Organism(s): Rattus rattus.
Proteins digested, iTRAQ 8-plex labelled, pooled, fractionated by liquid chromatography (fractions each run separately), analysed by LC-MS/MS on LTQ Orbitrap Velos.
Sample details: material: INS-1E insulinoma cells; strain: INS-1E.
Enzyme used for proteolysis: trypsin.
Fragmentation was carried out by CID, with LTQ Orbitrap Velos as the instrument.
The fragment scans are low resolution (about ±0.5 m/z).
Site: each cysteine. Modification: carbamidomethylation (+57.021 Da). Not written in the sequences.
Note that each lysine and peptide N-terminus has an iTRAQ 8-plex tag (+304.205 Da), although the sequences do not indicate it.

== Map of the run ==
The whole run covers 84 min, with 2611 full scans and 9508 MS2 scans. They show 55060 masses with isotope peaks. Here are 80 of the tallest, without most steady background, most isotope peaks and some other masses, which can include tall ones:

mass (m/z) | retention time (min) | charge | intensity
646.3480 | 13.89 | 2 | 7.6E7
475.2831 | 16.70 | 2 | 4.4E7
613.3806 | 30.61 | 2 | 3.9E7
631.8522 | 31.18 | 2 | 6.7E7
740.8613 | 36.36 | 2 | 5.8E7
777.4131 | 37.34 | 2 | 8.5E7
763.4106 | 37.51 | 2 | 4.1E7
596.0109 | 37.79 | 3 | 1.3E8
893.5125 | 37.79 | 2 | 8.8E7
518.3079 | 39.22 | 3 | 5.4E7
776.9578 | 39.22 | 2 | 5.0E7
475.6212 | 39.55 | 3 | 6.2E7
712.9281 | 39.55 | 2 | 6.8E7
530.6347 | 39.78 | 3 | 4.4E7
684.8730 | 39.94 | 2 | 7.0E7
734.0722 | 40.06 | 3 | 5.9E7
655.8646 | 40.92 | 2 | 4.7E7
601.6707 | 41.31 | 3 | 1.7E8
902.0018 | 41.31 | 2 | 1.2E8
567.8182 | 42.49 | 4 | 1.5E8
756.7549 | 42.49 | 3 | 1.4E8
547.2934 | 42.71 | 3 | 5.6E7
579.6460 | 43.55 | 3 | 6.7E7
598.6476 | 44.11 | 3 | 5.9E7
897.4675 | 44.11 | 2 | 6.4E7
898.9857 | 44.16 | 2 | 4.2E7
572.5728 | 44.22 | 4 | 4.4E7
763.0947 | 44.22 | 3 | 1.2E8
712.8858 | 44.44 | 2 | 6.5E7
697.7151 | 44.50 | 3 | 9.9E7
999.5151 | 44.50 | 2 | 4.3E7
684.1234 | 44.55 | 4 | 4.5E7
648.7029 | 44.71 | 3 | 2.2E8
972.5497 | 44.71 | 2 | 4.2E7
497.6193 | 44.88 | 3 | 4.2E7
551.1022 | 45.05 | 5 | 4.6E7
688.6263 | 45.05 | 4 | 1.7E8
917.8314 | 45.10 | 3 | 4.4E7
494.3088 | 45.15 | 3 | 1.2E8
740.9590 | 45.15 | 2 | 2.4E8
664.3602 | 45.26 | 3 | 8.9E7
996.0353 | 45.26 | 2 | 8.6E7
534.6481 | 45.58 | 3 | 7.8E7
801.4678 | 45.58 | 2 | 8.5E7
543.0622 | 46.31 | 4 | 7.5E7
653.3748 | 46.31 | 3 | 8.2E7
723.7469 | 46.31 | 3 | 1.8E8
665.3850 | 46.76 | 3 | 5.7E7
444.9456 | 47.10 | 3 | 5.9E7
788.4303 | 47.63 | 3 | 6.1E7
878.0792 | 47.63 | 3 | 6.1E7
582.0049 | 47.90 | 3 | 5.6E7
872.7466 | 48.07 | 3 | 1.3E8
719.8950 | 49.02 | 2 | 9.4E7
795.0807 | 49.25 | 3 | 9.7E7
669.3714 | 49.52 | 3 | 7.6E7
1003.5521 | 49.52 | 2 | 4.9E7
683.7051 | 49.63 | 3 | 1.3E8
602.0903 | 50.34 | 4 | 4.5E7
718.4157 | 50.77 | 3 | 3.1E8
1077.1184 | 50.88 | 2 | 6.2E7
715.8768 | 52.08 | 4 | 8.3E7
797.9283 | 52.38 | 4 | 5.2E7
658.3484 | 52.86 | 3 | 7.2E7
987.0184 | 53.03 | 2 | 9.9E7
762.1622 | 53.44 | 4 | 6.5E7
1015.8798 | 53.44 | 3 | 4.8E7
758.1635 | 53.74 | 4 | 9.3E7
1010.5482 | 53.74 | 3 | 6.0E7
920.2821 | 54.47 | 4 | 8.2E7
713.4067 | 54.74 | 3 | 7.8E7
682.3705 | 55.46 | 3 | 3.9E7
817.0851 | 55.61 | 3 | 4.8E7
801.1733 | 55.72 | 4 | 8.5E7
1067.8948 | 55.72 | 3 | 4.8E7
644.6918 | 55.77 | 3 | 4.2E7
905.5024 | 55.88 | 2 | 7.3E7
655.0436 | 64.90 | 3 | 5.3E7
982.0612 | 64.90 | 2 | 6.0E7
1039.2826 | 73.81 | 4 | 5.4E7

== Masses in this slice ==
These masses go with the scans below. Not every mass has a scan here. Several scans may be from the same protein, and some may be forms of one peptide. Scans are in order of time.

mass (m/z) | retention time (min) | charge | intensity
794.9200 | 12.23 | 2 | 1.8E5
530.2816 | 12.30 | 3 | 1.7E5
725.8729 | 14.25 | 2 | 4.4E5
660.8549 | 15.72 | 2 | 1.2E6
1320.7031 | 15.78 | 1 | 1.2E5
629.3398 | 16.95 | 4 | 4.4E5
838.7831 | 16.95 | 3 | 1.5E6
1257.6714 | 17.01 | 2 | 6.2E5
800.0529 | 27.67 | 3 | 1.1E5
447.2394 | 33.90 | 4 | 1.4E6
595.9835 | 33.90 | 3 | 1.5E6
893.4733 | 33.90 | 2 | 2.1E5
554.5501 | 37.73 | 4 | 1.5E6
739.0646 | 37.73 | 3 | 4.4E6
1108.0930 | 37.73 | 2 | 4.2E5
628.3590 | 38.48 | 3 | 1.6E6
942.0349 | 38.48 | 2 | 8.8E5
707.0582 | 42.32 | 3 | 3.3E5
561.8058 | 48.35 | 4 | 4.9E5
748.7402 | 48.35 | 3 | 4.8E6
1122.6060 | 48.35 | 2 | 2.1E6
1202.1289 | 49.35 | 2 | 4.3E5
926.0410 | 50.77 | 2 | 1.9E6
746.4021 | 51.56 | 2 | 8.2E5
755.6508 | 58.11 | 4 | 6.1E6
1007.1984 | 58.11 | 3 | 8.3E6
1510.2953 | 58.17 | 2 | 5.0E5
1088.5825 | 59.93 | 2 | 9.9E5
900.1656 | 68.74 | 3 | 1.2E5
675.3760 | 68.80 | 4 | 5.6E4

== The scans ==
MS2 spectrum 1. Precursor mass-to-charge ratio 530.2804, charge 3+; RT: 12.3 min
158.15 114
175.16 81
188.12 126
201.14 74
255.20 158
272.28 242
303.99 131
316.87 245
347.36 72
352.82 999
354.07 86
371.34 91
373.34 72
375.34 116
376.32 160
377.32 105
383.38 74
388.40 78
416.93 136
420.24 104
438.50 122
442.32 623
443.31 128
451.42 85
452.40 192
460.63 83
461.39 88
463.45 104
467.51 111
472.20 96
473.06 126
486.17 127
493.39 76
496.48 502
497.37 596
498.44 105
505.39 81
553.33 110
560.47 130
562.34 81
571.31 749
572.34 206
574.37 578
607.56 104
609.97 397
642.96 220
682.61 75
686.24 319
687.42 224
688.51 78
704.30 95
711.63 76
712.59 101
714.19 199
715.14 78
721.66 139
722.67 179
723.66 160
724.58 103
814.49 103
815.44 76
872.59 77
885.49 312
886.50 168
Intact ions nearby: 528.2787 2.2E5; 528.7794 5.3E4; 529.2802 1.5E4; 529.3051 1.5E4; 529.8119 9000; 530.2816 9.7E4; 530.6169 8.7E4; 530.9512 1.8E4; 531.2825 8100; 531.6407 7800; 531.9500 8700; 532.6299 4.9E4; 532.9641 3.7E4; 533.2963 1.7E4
Peak assignments: 158.15 y1-17; 175.16 y1; 255.20 y2-17; 272.28 y2; 352.82 b4^2; 371.34 y3; 376.32 b1; 388.40 b5^2; 416.93 b6^2; 442.32 y4; 452.40 b7^2; 553.33 y5-18; 571.31 y5; 572.34 y5 M+1; 574.37 b9^2; 607.56 y12^2; 609.97 b10^2; 686.24 y6; 814.49 y8; 885.49 y9; 886.50 y9 M+1
Best hit: ARGDAGADEAVPR [99%]
From: DOMON domain-containing protein FRRS1L (Frrs1l, D3ZE85, Rattus norvegicus)

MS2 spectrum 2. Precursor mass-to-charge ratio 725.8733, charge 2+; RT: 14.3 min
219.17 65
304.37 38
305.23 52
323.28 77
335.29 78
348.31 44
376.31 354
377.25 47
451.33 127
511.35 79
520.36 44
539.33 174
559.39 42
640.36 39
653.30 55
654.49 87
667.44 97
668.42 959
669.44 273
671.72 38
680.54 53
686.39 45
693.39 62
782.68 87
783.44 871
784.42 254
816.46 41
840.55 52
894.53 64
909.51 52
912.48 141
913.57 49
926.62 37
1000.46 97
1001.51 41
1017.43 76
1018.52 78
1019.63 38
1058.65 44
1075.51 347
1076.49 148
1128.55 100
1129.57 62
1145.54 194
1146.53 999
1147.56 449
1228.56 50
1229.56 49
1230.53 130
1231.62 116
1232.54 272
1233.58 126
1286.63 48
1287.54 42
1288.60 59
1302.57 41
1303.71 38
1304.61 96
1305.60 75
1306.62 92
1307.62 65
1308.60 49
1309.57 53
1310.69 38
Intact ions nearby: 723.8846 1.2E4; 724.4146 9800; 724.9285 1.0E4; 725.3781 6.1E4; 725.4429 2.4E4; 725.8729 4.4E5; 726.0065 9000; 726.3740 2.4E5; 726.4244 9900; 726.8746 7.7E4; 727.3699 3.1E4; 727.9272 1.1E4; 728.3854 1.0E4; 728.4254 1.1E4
Peak assignments: 348.31 a1; 376.31 b1; 377.25 b1 M+1; 451.33 y1; 511.35 a2; 539.33 b2; 640.36 a3; 668.42 y3 or b3; 783.44 y4; 784.42 y4 M+1; 840.55 b5; 894.53 y5-18; 912.48 y5; 913.57 y5 M+1; 1000.46 b6; 1001.51 b6 M+1; 1075.51 y6; 1076.49 y6 M+1
Best hit: AYEDGCK [98%]
From: Stress-induced-phosphoprotein 1 (Stip1, O35814, Rattus norvegicus)

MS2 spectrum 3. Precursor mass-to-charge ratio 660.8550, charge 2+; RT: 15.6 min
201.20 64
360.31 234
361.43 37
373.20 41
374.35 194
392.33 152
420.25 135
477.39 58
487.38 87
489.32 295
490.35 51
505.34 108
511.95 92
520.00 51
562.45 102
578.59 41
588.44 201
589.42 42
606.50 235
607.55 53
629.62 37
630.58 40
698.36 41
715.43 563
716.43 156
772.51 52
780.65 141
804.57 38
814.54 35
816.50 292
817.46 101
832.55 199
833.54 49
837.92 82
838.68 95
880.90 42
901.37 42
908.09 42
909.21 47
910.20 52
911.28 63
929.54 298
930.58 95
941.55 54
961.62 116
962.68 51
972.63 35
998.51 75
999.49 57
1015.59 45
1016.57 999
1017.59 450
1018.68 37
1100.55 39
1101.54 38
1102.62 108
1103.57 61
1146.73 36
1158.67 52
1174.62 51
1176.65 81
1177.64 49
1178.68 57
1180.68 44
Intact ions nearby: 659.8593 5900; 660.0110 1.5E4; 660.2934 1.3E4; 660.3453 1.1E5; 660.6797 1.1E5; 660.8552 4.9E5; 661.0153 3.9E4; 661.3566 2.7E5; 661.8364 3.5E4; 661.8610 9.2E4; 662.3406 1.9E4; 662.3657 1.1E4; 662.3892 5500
Peak assignments: 360.31 y3; 361.43 y3 M+1; 392.33 b1; 477.39 a2; 487.38 b2-18; 489.32 y4; 490.35 y4 M+1; 505.34 b2; 578.59 a3; 588.44 b3-18; 606.50 b3; 607.55 b3 M+1; 698.36 y6-17; 715.43 y6; 716.43 y6 M+1; 804.57 a5; 814.54 b5-18; 816.50 y7; 817.46 y7 M+1; 832.55 b5; 833.54 b5 M+1; 929.54 y8; 930.58 y8 M+1; 961.62 b6; 962.68 b6 M+1; 1146.73 b8
Best hit: SLTPEEGQR [99%]
From: Signal transducer and activator of transcription (Stat2, Q5XI26, Rattus norvegicus)

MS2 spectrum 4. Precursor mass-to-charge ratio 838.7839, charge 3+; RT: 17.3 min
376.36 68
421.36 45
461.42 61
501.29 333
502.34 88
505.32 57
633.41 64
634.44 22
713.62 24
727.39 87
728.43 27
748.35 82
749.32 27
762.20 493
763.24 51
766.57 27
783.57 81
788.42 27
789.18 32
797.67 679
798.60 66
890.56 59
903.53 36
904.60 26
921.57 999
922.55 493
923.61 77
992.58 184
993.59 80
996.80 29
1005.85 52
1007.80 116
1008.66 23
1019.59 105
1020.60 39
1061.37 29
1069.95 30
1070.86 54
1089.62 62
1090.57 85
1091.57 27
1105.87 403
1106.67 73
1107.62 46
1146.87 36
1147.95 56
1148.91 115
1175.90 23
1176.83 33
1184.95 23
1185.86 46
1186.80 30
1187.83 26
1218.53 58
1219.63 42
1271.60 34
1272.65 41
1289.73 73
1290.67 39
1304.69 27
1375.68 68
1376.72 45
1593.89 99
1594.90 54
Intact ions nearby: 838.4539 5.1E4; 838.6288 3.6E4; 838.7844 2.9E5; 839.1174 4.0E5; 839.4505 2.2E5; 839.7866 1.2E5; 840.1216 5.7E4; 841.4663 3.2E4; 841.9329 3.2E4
Peak assignments: 376.36 b1; 461.42 y9^2; 501.29 y5; 502.34 y5 M+1; 505.32 b2; 633.41 b3; 634.44 b3 M+1; 727.39 y7; 728.43 y7 M+1; 748.35 y12^2; 762.20 b8^2; 797.67 b9^2; 890.56 b5; 903.53 y9-18; 904.60 y9-18 M+1; 921.57 y9; 922.55 y9 M+1; 992.58 y10; 993.59 y10 M+1; 1007.80 b13^2; 1019.59 b6; 1020.60 b6 M+1; 1090.57 b7; 1091.57 b7 M+1; 1593.89 b9; 1594.90 b9 M+1
Best hit: AEQEQEAKAPPPEPGATR [99%]
From: Ran-binding protein 3 (Ranbp3, A0A8I5ZVI9, Rattus norvegicus)

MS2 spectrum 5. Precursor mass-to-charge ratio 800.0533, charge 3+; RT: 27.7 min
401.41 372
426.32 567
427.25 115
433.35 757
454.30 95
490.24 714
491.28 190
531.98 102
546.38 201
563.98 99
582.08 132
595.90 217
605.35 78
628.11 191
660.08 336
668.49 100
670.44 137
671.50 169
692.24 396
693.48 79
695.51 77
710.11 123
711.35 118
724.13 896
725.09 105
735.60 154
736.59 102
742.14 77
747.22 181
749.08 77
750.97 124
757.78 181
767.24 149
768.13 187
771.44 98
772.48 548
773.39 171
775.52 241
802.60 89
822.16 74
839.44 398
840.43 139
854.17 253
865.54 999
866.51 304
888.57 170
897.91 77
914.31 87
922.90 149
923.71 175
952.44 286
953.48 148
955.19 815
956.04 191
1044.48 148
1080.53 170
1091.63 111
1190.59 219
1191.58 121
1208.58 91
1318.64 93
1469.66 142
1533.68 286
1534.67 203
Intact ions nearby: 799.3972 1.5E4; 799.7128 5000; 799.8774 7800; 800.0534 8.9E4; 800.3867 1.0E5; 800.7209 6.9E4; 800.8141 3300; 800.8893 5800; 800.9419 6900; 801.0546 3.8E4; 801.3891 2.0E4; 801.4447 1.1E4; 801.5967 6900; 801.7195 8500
Peak assignments: 433.35 a1; 546.38 b7^2; 595.90 b8^2 or y10-18^2; 660.08 b9^2; 724.13 b10^2; 767.24 y13^2; 771.44 b11-18^2; 839.44 y7; 840.43 y7 M+1; 865.54 b5; 866.51 b5 M+1; 952.44 y8; 953.48 y8 M+1; 1080.53 y9; 1091.63 b7; 1190.59 b8; 1191.58 b8 M+1; 1208.58 y10; 1318.64 b9; 1533.68 y13; 1534.67 y13 M+1
Best hit: RAM[+15.9949]ADPEVQQIM[+31.9898]SDPAMR [20%] or RAM[+15.9949]ADPEVQQIMSDPAM[+31.9898]R [20%]
The site of the modification is ambiguous.
From: Stress-induced-phosphoprotein 1 (Stip1, O35814, Rattus norvegicus), if the peptide is right

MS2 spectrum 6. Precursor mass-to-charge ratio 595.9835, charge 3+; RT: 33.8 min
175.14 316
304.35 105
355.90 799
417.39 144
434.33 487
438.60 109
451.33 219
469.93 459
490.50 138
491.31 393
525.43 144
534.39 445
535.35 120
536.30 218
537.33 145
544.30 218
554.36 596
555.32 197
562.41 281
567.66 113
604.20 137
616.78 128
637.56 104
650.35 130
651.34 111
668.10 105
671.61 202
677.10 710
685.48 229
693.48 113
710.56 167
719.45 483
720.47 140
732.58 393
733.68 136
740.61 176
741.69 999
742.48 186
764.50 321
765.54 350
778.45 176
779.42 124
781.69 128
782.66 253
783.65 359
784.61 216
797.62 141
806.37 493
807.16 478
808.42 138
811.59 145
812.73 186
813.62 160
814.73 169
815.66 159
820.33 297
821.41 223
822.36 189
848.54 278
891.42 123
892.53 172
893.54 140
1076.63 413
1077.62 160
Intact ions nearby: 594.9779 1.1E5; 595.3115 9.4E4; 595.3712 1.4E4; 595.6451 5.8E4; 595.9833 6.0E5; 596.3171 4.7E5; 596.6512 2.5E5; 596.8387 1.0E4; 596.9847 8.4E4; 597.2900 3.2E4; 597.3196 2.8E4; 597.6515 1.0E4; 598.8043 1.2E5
Peak assignments: 175.14 y1; 304.35 y2; 417.39 y3; 434.33 b1; 469.93 y7^2; 491.31 b2; 534.39 y8^2; 536.30 y4-18; 554.36 y4; 555.32 y4 M+1; 562.41 a3; 677.10 y11^2; 685.48 b9^2; 693.48 y5-17; 710.56 y5; 719.45 b4; 720.47 b4 M+1; 797.62 b11-18^2; 806.37 b11^2; 808.42 y6-17; 848.54 b5; 1076.63 b7; 1077.62 b7 M+1
Best hit: EGVEEIDRHIER [99%]
From: Pre-mRNA-splicing factor 38B (Prpf38b, Q6AXY7, Rattus norvegicus)

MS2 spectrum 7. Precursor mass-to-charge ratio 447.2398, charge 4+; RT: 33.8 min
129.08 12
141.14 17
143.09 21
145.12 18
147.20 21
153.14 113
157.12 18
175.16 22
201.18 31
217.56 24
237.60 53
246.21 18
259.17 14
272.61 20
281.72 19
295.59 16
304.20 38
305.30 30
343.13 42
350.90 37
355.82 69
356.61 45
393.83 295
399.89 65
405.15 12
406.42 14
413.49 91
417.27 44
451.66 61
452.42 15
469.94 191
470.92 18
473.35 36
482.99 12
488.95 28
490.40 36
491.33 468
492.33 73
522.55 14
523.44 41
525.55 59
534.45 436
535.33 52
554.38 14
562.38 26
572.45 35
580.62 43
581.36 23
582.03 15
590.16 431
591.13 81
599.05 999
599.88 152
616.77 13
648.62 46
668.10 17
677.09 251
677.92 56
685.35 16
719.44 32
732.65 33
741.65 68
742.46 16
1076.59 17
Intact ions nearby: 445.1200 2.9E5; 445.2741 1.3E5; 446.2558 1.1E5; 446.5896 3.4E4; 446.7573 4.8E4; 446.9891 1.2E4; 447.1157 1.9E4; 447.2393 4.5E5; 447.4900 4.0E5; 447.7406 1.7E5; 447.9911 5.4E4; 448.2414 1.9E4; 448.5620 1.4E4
The same neutral mass as scan 6, in a different charge state and at about the same time. Recurring here: scan 6's b4, b7, y1, y2, y3, y7^2, y8^2 and y11^2.
Peak assignments: 175.16 y1; 304.20 y2; 355.82 y5^2; 393.83 y9-18^3; 413.49 y6^2; 417.27 y3; 469.94 y7^2; 473.35 b2-18; 491.33 b2; 492.33 b2 M+1; 534.45 y8^2; 562.38 a3; 572.45 b3-18; 590.16 b3 or y9-18^2; 599.05 y9^2; 648.62 y10^2; 677.09 y11^2; 719.44 b4; 1076.59 b7
Best hit: EGVEEIDRHIER [99%]
From: Pre-mRNA-splicing factor 38B (Prpf38b, Q6AXY7, Rattus norvegicus)

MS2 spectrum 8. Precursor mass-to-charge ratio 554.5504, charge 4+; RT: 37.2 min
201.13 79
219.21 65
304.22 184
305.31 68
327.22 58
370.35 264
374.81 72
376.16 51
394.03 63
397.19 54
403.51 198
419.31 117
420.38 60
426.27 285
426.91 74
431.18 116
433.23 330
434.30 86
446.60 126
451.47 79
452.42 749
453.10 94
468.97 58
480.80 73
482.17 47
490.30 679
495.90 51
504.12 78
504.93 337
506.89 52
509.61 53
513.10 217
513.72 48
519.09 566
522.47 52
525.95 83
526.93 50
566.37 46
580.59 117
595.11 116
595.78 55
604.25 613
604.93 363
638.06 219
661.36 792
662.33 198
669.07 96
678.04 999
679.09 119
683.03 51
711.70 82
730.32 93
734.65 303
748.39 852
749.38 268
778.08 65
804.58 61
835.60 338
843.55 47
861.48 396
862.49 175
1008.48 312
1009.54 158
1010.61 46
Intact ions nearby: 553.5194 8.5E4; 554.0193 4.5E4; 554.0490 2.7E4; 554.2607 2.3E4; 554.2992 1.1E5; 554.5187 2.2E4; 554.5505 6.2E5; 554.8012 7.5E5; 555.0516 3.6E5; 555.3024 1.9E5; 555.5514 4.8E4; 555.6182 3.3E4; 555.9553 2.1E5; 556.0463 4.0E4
Peak assignments: 304.22 y2; 374.81 y6^2; 419.31 b1; 426.27 b2^2; 431.18 y7^2; 433.23 y3; 434.30 y3 M+1; 490.30 b3^2; 495.90 y8-18^2; 504.93 y8^2; 661.36 y5; 662.33 y5 M+1; 669.07 b6-18^2; 678.04 b6^2; 683.03 y11^2; 734.65 b7^2; 748.39 y6; 749.38 y6 M+1; 778.08 b8^2; 835.60 b9^2; 861.48 y7; 862.49 y7 M+1; 1008.48 y8; 1009.54 y8 M+1
Best hit: NKQEVM[+15.9949]ISDLEER [99%]
From: Myosin-10 (Myh10, Q9JLT0, Rattus norvegicus)

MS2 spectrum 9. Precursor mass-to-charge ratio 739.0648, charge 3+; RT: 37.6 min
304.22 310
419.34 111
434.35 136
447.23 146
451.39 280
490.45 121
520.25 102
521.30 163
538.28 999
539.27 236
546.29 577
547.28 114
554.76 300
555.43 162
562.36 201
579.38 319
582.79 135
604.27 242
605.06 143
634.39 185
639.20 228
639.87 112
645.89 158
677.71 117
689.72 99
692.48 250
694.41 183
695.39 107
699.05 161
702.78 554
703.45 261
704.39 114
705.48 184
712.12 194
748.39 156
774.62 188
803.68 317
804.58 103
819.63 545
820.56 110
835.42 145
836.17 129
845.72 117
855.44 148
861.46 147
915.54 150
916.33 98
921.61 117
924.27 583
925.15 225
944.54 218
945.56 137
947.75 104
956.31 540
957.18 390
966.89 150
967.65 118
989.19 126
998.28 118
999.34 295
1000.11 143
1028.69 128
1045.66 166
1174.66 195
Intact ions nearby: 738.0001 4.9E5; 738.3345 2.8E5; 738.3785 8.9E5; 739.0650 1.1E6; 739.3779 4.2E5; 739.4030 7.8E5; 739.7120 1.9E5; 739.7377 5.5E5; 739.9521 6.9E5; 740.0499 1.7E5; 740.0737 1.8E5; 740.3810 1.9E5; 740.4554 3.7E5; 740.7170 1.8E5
Same neutral mass as scan 8, at another charge and at about the same time. Shared peaks include scan 8's b1, b3^2, b9^2, y2, y6 and y7.
Peak assignments: 304.22 y2; 419.34 b1; 490.45 b3^2; 546.29 y4; 547.28 y4 M+1; 554.76 y9^2 or b4^2; 748.39 y6; 835.42 b9^2; 861.46 y7; 956.31 b11^2
Best hit: NKQEVM[+15.9949]ISDLEER [99%]
From: Myosin-10 (Myh10, Q9JLT0, Rattus norvegicus)

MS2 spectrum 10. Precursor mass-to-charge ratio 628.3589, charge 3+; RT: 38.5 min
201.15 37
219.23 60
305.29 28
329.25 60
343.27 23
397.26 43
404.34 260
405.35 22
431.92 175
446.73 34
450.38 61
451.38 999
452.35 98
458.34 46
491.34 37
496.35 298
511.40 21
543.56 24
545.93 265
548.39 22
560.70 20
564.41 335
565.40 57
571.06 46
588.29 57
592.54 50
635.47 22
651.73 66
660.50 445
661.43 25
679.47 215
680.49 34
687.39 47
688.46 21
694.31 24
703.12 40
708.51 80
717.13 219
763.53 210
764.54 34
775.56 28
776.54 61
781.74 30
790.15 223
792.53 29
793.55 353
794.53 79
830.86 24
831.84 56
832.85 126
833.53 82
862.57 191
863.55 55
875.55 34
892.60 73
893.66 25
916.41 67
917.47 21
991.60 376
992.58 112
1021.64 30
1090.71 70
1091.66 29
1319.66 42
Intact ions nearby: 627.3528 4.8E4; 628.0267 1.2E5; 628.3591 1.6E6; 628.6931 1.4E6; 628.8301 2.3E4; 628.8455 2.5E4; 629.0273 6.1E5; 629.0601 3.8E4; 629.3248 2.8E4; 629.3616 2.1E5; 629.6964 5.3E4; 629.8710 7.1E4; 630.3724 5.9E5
Peak assignments: 397.26 y4^2; 404.34 b1; 405.35 b1 M+1; 431.92 b6^2; 451.38 y1; 452.35 y1 M+1; 491.34 b2; 496.35 b7^2; 511.40 y6^2; 545.93 b8^2; 548.39 b3; 564.41 y2; 565.40 y2 M+1; 635.47 b4; 660.50 b10^2; 679.47 y3; 680.49 y3 M+1; 717.13 b11^2; 763.53 b5; 764.54 b5 M+1; 775.56 y4-18; 776.54 y4-17; 793.55 y4; 794.53 y4 M+1; 862.57 b6; 863.55 b6 M+1; 875.55 y5-17; 892.60 y5; 893.66 y5 M+1; 991.60 b7; 992.58 b7 M+1; 1021.64 y6; 1090.71 b8; 1091.66 b8 M+1; 1319.66 b10
Best hit: VSGSQVEVNDIK [99%]
From: SLIT-ROBO Rho GTPase-activating protein 2 (Srgap2, D4A208, Rattus norvegicus)

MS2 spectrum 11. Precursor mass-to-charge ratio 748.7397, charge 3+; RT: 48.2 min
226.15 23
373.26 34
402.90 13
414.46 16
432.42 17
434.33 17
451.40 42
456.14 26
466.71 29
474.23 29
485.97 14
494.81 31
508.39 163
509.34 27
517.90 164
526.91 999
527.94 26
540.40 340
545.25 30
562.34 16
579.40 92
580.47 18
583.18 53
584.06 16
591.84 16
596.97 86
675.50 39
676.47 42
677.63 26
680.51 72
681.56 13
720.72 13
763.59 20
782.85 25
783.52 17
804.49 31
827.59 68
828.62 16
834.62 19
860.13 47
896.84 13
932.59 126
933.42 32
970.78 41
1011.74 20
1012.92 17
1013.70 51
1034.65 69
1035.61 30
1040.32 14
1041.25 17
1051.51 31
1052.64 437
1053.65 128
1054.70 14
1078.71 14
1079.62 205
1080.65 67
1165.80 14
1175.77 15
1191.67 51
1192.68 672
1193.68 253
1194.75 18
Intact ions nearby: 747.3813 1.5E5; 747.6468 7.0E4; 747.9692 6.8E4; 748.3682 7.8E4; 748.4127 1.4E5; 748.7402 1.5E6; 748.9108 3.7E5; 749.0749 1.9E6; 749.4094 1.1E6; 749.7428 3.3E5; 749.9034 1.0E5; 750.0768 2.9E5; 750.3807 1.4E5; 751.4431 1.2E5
Peak assignments: 226.15 y1^2; 451.40 y1; 508.39 y2; 509.34 y2 M+1; 517.90 y7-18^2; 526.91 y7^2; 540.40 b6^2; 579.40 y3; 580.47 y3 M+1; 596.97 b7^2; 675.50 b3; 680.51 y4; 681.56 y4 M+1; 804.49 b4; 827.59 y5; 828.62 y5 M+1; 860.13 b12-18^2; 932.59 b5; 933.42 b5 M+1; 1034.65 y7-18; 1052.64 y7; 1053.65 y7 M+1; 1079.62 b6; 1080.65 b6 M+1; 1192.68 b7; 1193.68 b7 M+1
Best hit: EQIEQFIPQM[+15.9949]TAGK [99%]
From: Long-chain specific acyl-CoA dehydrogenase, mitochondrial (Acadl, P15650, Rattus norvegicus)

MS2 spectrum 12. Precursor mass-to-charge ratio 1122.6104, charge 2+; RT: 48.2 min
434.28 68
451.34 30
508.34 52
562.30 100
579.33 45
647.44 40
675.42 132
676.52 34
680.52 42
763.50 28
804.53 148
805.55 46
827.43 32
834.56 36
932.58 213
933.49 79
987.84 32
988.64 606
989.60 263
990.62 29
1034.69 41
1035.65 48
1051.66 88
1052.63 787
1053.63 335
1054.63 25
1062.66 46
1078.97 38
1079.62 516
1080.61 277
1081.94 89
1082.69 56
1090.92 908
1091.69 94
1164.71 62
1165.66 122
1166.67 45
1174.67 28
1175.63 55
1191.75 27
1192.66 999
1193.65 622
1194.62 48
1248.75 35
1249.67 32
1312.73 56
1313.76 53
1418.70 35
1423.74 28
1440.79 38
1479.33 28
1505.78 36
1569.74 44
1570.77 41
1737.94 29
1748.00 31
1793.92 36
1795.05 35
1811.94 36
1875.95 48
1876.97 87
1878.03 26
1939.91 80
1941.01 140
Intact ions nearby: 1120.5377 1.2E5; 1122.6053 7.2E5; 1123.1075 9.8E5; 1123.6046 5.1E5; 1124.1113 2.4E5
The same neutral mass as scan 11, in a different charge state and at about the same time. Shared peaks include scan 11's b6, b7, y1, y2, y3, y4, y5 and y7.
Peak assignments: 451.34 y1; 508.34 y2; 562.30 b2; 579.33 y3; 647.44 a3; 675.42 b3; 676.52 b3 M+1; 680.52 y4; 804.53 b4; 805.55 b4 M+1; 827.43 y5; 932.58 b5; 933.49 b5 M+1; 1034.69 y7-18; 1035.65 y7-17; 1051.66 a6; 1052.63 y7; 1053.63 y7 M+1; 1062.66 b6-17; 1079.62 b6; 1080.61 b6 M+1; 1164.71 a7; 1165.66 y8; 1166.67 y8 M+1; 1174.67 b7-18; 1175.63 b7-17; 1192.66 b7; 1193.65 b7 M+1; 1312.73 y9; 1313.76 y9 M+1; 1423.74 y10-17; 1440.79 y10; 1569.74 y11; 1570.77 y11 M+1
Best hit: EQIEQFIPQM[+15.9949]TAGK [99%]
From: Long-chain specific acyl-CoA dehydrogenase, mitochondrial (Acadl, P15650, Rattus norvegicus)

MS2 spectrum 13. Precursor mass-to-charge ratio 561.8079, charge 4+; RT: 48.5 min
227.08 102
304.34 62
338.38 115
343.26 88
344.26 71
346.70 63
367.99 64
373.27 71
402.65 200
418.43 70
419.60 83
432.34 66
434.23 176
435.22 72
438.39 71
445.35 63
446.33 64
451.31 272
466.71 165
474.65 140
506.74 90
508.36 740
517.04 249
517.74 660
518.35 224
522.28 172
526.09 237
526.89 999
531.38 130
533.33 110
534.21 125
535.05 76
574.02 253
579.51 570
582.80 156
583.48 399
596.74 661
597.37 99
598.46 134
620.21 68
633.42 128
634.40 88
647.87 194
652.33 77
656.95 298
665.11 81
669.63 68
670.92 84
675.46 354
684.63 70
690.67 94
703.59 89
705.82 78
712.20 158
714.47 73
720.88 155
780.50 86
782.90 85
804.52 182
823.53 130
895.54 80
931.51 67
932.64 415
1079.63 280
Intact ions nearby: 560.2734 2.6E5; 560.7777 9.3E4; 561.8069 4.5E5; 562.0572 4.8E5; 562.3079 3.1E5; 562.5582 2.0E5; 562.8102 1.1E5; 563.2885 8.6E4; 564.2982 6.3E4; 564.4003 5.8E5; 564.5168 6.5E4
Same neutral mass as scan 12, in a different charge state and at about the same time. Shared peaks include that scan's b3, b4, b5, b6, y1, y2 and y3.
Peak assignments: 434.23 b1; 435.22 b1 M+1; 451.31 y1; 508.36 y2; 526.89 y7^2; 579.51 y3; 583.48 y8^2; 596.74 b7^2; 647.87 y9-18^2; 656.95 y9^2; 675.46 b3; 720.88 y10^2; 782.90 b10^2; 804.52 b4; 932.64 b5; 1079.63 b6
Best hit: EQIEQFIPQM[+15.9949]TAGK [99%]
From: Long-chain specific acyl-CoA dehydrogenase, mitochondrial (Acadl, P15650, Rattus norvegicus)

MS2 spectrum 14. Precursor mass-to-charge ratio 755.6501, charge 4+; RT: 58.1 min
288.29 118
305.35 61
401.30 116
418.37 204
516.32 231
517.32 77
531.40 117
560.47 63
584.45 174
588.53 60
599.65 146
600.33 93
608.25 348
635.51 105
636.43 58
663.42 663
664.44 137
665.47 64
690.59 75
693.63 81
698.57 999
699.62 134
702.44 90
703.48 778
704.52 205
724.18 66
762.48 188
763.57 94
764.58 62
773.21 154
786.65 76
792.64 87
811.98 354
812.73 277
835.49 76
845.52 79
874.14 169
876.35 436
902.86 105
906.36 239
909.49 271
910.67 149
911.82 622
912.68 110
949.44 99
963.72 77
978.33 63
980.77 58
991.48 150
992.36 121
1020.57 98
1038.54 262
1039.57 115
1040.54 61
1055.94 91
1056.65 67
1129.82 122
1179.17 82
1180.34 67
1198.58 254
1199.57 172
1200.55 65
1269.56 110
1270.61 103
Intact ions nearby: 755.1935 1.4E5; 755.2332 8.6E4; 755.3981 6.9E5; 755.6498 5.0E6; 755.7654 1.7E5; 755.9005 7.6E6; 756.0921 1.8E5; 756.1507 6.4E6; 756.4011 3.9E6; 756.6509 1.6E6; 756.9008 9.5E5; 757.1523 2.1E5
Peak assignments: 288.29 y2; 401.30 y3; 418.37 b1; 516.32 y4; 517.32 y4 M+1; 531.40 b2; 560.47 a3; 588.53 b3; 635.51 y10^2; 663.42 y5; 664.44 y5 M+1; 690.59 y11-18^2; 698.57 b7^2; 703.48 b4; 704.52 b4 M+1; 762.48 y6; 773.21 y16^3; 811.98 b9^2; 876.35 b10^2; 909.49 y7; 910.67 y7 M+1; 911.82 b11^2; 963.72 b6; 991.48 b12^2; 1038.54 y8; 1039.57 y8 M+1; 1129.82 b14^2; 1179.17 b15^2; 1198.58 y9; 1199.57 y9 M+1; 1269.56 y10; 1270.61 y10 M+1
Best hit: IIGDPYKVQQACEM[+15.9949]VM[+15.9949]DILR [99%]
From: Far upstream element-binding protein 2 (Khsrp, Q99PF5, Rattus norvegicus)

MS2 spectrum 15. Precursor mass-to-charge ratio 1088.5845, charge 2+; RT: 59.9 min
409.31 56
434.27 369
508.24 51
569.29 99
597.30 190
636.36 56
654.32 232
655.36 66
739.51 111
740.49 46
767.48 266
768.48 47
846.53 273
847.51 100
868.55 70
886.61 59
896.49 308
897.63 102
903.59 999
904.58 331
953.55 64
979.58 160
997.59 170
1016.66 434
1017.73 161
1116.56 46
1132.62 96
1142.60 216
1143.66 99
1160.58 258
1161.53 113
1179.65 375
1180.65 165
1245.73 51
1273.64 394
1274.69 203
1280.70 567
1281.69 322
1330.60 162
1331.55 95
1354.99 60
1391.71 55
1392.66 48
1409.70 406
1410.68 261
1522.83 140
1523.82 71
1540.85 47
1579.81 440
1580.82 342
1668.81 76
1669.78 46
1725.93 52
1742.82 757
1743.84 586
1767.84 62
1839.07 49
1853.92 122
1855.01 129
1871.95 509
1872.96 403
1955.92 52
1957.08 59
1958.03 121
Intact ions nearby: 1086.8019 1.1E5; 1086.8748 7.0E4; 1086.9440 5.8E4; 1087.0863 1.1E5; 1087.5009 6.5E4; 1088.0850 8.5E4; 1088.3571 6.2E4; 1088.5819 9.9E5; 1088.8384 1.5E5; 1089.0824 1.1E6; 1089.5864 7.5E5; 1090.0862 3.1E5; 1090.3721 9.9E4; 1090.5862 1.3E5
Peak assignments: 409.31 y3; 434.27 b1; 508.24 y4; 569.29 a2; 597.30 b2; 654.32 b3; 655.36 b3 M+1; 739.51 a4; 767.48 b4; 768.48 b4 M+1; 846.53 y7; 847.51 y7 M+1; 868.55 a5; 886.61 y8-17; 896.49 b5; 897.63 b5 M+1; 903.59 y8; 904.58 y8 M+1; 979.58 b6-18; 997.59 b6; 1016.66 y9; 1017.73 y9 M+1; 1132.62 a7; 1142.60 b7-18; 1143.66 b7-18 M+1; 1160.58 b7; 1161.53 b7 M+1; 1179.65 y10; 1180.65 y10 M+1; 1245.73 a8; 1273.64 b8; 1274.69 b8 M+1; 1280.70 y11; 1281.69 y11 M+1; 1330.60 b9; 1331.55 b9 M+1; 1391.71 y12-18; 1409.70 y12; 1410.68 y12 M+1; 1522.83 y13; 1540.85 b11; 1579.81 y14; 1580.82 y14 M+1; 1668.81 b12; 1669.78 b12 M+1; 1725.93 y15-17; 1742.82 y15; 1743.84 y15 M+1; 1767.84 b13; 1839.07 b14
Best hit: EYGLETYLGPLQVAYR [99%]
From: Ribosome-releasing factor 2, mitochondrial (Gfm2, Q5BJP6, Rattus norvegicus)

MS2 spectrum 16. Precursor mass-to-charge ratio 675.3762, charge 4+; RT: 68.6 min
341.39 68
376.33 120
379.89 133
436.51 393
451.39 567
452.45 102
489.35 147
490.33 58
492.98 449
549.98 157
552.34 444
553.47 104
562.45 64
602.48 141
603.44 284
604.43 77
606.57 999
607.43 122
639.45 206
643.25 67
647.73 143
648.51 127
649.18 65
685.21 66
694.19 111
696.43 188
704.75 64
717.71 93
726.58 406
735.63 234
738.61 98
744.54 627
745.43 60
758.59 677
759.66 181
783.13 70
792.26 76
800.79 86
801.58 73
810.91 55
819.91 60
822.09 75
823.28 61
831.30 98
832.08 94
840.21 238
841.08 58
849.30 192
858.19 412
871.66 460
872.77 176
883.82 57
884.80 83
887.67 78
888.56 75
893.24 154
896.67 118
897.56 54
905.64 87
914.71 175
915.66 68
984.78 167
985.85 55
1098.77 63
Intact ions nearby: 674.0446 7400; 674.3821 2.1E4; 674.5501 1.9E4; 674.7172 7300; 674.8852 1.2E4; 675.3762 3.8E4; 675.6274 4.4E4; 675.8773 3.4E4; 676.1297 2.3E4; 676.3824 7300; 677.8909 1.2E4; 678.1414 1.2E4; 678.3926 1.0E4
Peak assignments: 376.33 b1; 436.51 b6^2; 451.39 y1; 452.45 y1 M+1; 489.35 b2; 490.33 b2 M+1; 492.98 b7^2; 552.34 y2; 553.47 y2 M+1; 602.48 b3; 606.57 b9^2; 639.45 y3; 694.19 y9^2; 696.43 y4; 744.54 y10^2; 758.59 b5; 759.66 b5 M+1; 858.19 y12^2; 871.66 b6; 872.77 b6 M+1; 893.24 b14^2; 905.64 y13-18^2; 914.71 y13^2; 984.78 b7; 985.85 b7 M+1; 1098.77 b8
Best hit: AIIGVLLNLTNDNEW[+31.9898]GSTK [90%]
From: Wings apart-like protein homolog (Wapl, D4ADT3, Rattus norvegicus)

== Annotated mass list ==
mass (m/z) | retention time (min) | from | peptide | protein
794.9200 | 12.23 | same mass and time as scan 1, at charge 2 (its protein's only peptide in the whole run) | ARGDAGADEAVPR | Frrs1l (rests on one peptide)
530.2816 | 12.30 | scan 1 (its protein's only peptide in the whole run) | ARGDAGADEAVPR | Frrs1l (rests on one peptide)
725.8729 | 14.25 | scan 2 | AYEDGCK | Stip1
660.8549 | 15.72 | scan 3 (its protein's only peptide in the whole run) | SLTPEEGQR | Stat2 (rests on one peptide)
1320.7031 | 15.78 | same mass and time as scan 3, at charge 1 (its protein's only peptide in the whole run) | SLTPEEGQR | Stat2 (rests on one peptide)
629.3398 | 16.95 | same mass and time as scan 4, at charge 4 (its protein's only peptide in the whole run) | AEQEQEAKAPPPEPGATR | Ranbp3 (rests on one peptide)
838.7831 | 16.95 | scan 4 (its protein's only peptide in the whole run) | AEQEQEAKAPPPEPGATR | Ranbp3 (rests on one peptide)
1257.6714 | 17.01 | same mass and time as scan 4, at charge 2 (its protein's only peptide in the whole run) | AEQEQEAKAPPPEPGATR | Ranbp3 (rests on one peptide)
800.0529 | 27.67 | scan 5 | RAM[+15.9949]ADPEVQQIM[+31.9898]SDPAMR (only a guess) | Stip1, if the peptide is right
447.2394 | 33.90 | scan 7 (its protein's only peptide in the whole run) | EGVEEIDRHIER | Prpf38b (rests on one peptide)
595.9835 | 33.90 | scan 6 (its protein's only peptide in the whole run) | EGVEEIDRHIER | Prpf38b (rests on one peptide)
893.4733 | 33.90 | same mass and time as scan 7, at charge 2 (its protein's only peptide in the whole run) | EGVEEIDRHIER | Prpf38b (rests on one peptide)
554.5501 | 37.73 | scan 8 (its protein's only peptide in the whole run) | NKQEVM[+15.9949]ISDLEER | Myh10 (rests on one peptide)
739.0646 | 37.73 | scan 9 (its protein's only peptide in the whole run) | NKQEVM[+15.9949]ISDLEER | Myh10 (rests on one peptide)
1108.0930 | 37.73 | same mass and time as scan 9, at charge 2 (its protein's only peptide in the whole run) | NKQEVM[+15.9949]ISDLEER | Myh10 (rests on one peptide)
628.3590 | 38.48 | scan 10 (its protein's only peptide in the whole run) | VSGSQVEVNDIK | Srgap2 (rests on one peptide)
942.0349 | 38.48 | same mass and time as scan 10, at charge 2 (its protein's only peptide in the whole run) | VSGSQVEVNDIK | Srgap2 (rests on one peptide)
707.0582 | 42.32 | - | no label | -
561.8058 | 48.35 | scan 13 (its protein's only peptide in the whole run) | EQIEQFIPQM[+15.9949]TAGK | Acadl (rests on one peptide)
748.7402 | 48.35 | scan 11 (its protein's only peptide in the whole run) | EQIEQFIPQM[+15.9949]TAGK | Acadl (rests on one peptide)
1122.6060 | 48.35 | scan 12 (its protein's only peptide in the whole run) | EQIEQFIPQM[+15.9949]TAGK | Acadl (rests on one peptide)
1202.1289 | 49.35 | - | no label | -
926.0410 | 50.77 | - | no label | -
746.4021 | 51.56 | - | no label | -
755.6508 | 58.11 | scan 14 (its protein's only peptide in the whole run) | IIGDPYKVQQACEM[+15.9949]VM[+15.9949]DILR | Khsrp (rests on one peptide)
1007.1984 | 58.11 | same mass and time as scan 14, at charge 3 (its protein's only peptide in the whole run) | IIGDPYKVQQACEM[+15.9949]VM[+15.9949]DILR | Khsrp (rests on one peptide)
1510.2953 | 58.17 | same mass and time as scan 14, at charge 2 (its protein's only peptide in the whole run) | IIGDPYKVQQACEM[+15.9949]VM[+15.9949]DILR | Khsrp (rests on one peptide)
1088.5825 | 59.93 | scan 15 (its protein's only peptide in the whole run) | EYGLETYLGPLQVAYR | Gfm2 (rests on one peptide)
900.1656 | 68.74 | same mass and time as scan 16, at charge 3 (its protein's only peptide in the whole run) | AIIGVLLNLTNDNEW[+31.9898]GSTK | Wapl (rests on one peptide)
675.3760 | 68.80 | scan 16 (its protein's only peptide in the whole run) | AIIGVLLNLTNDNEW[+31.9898]GSTK | Wapl (rests on one peptide)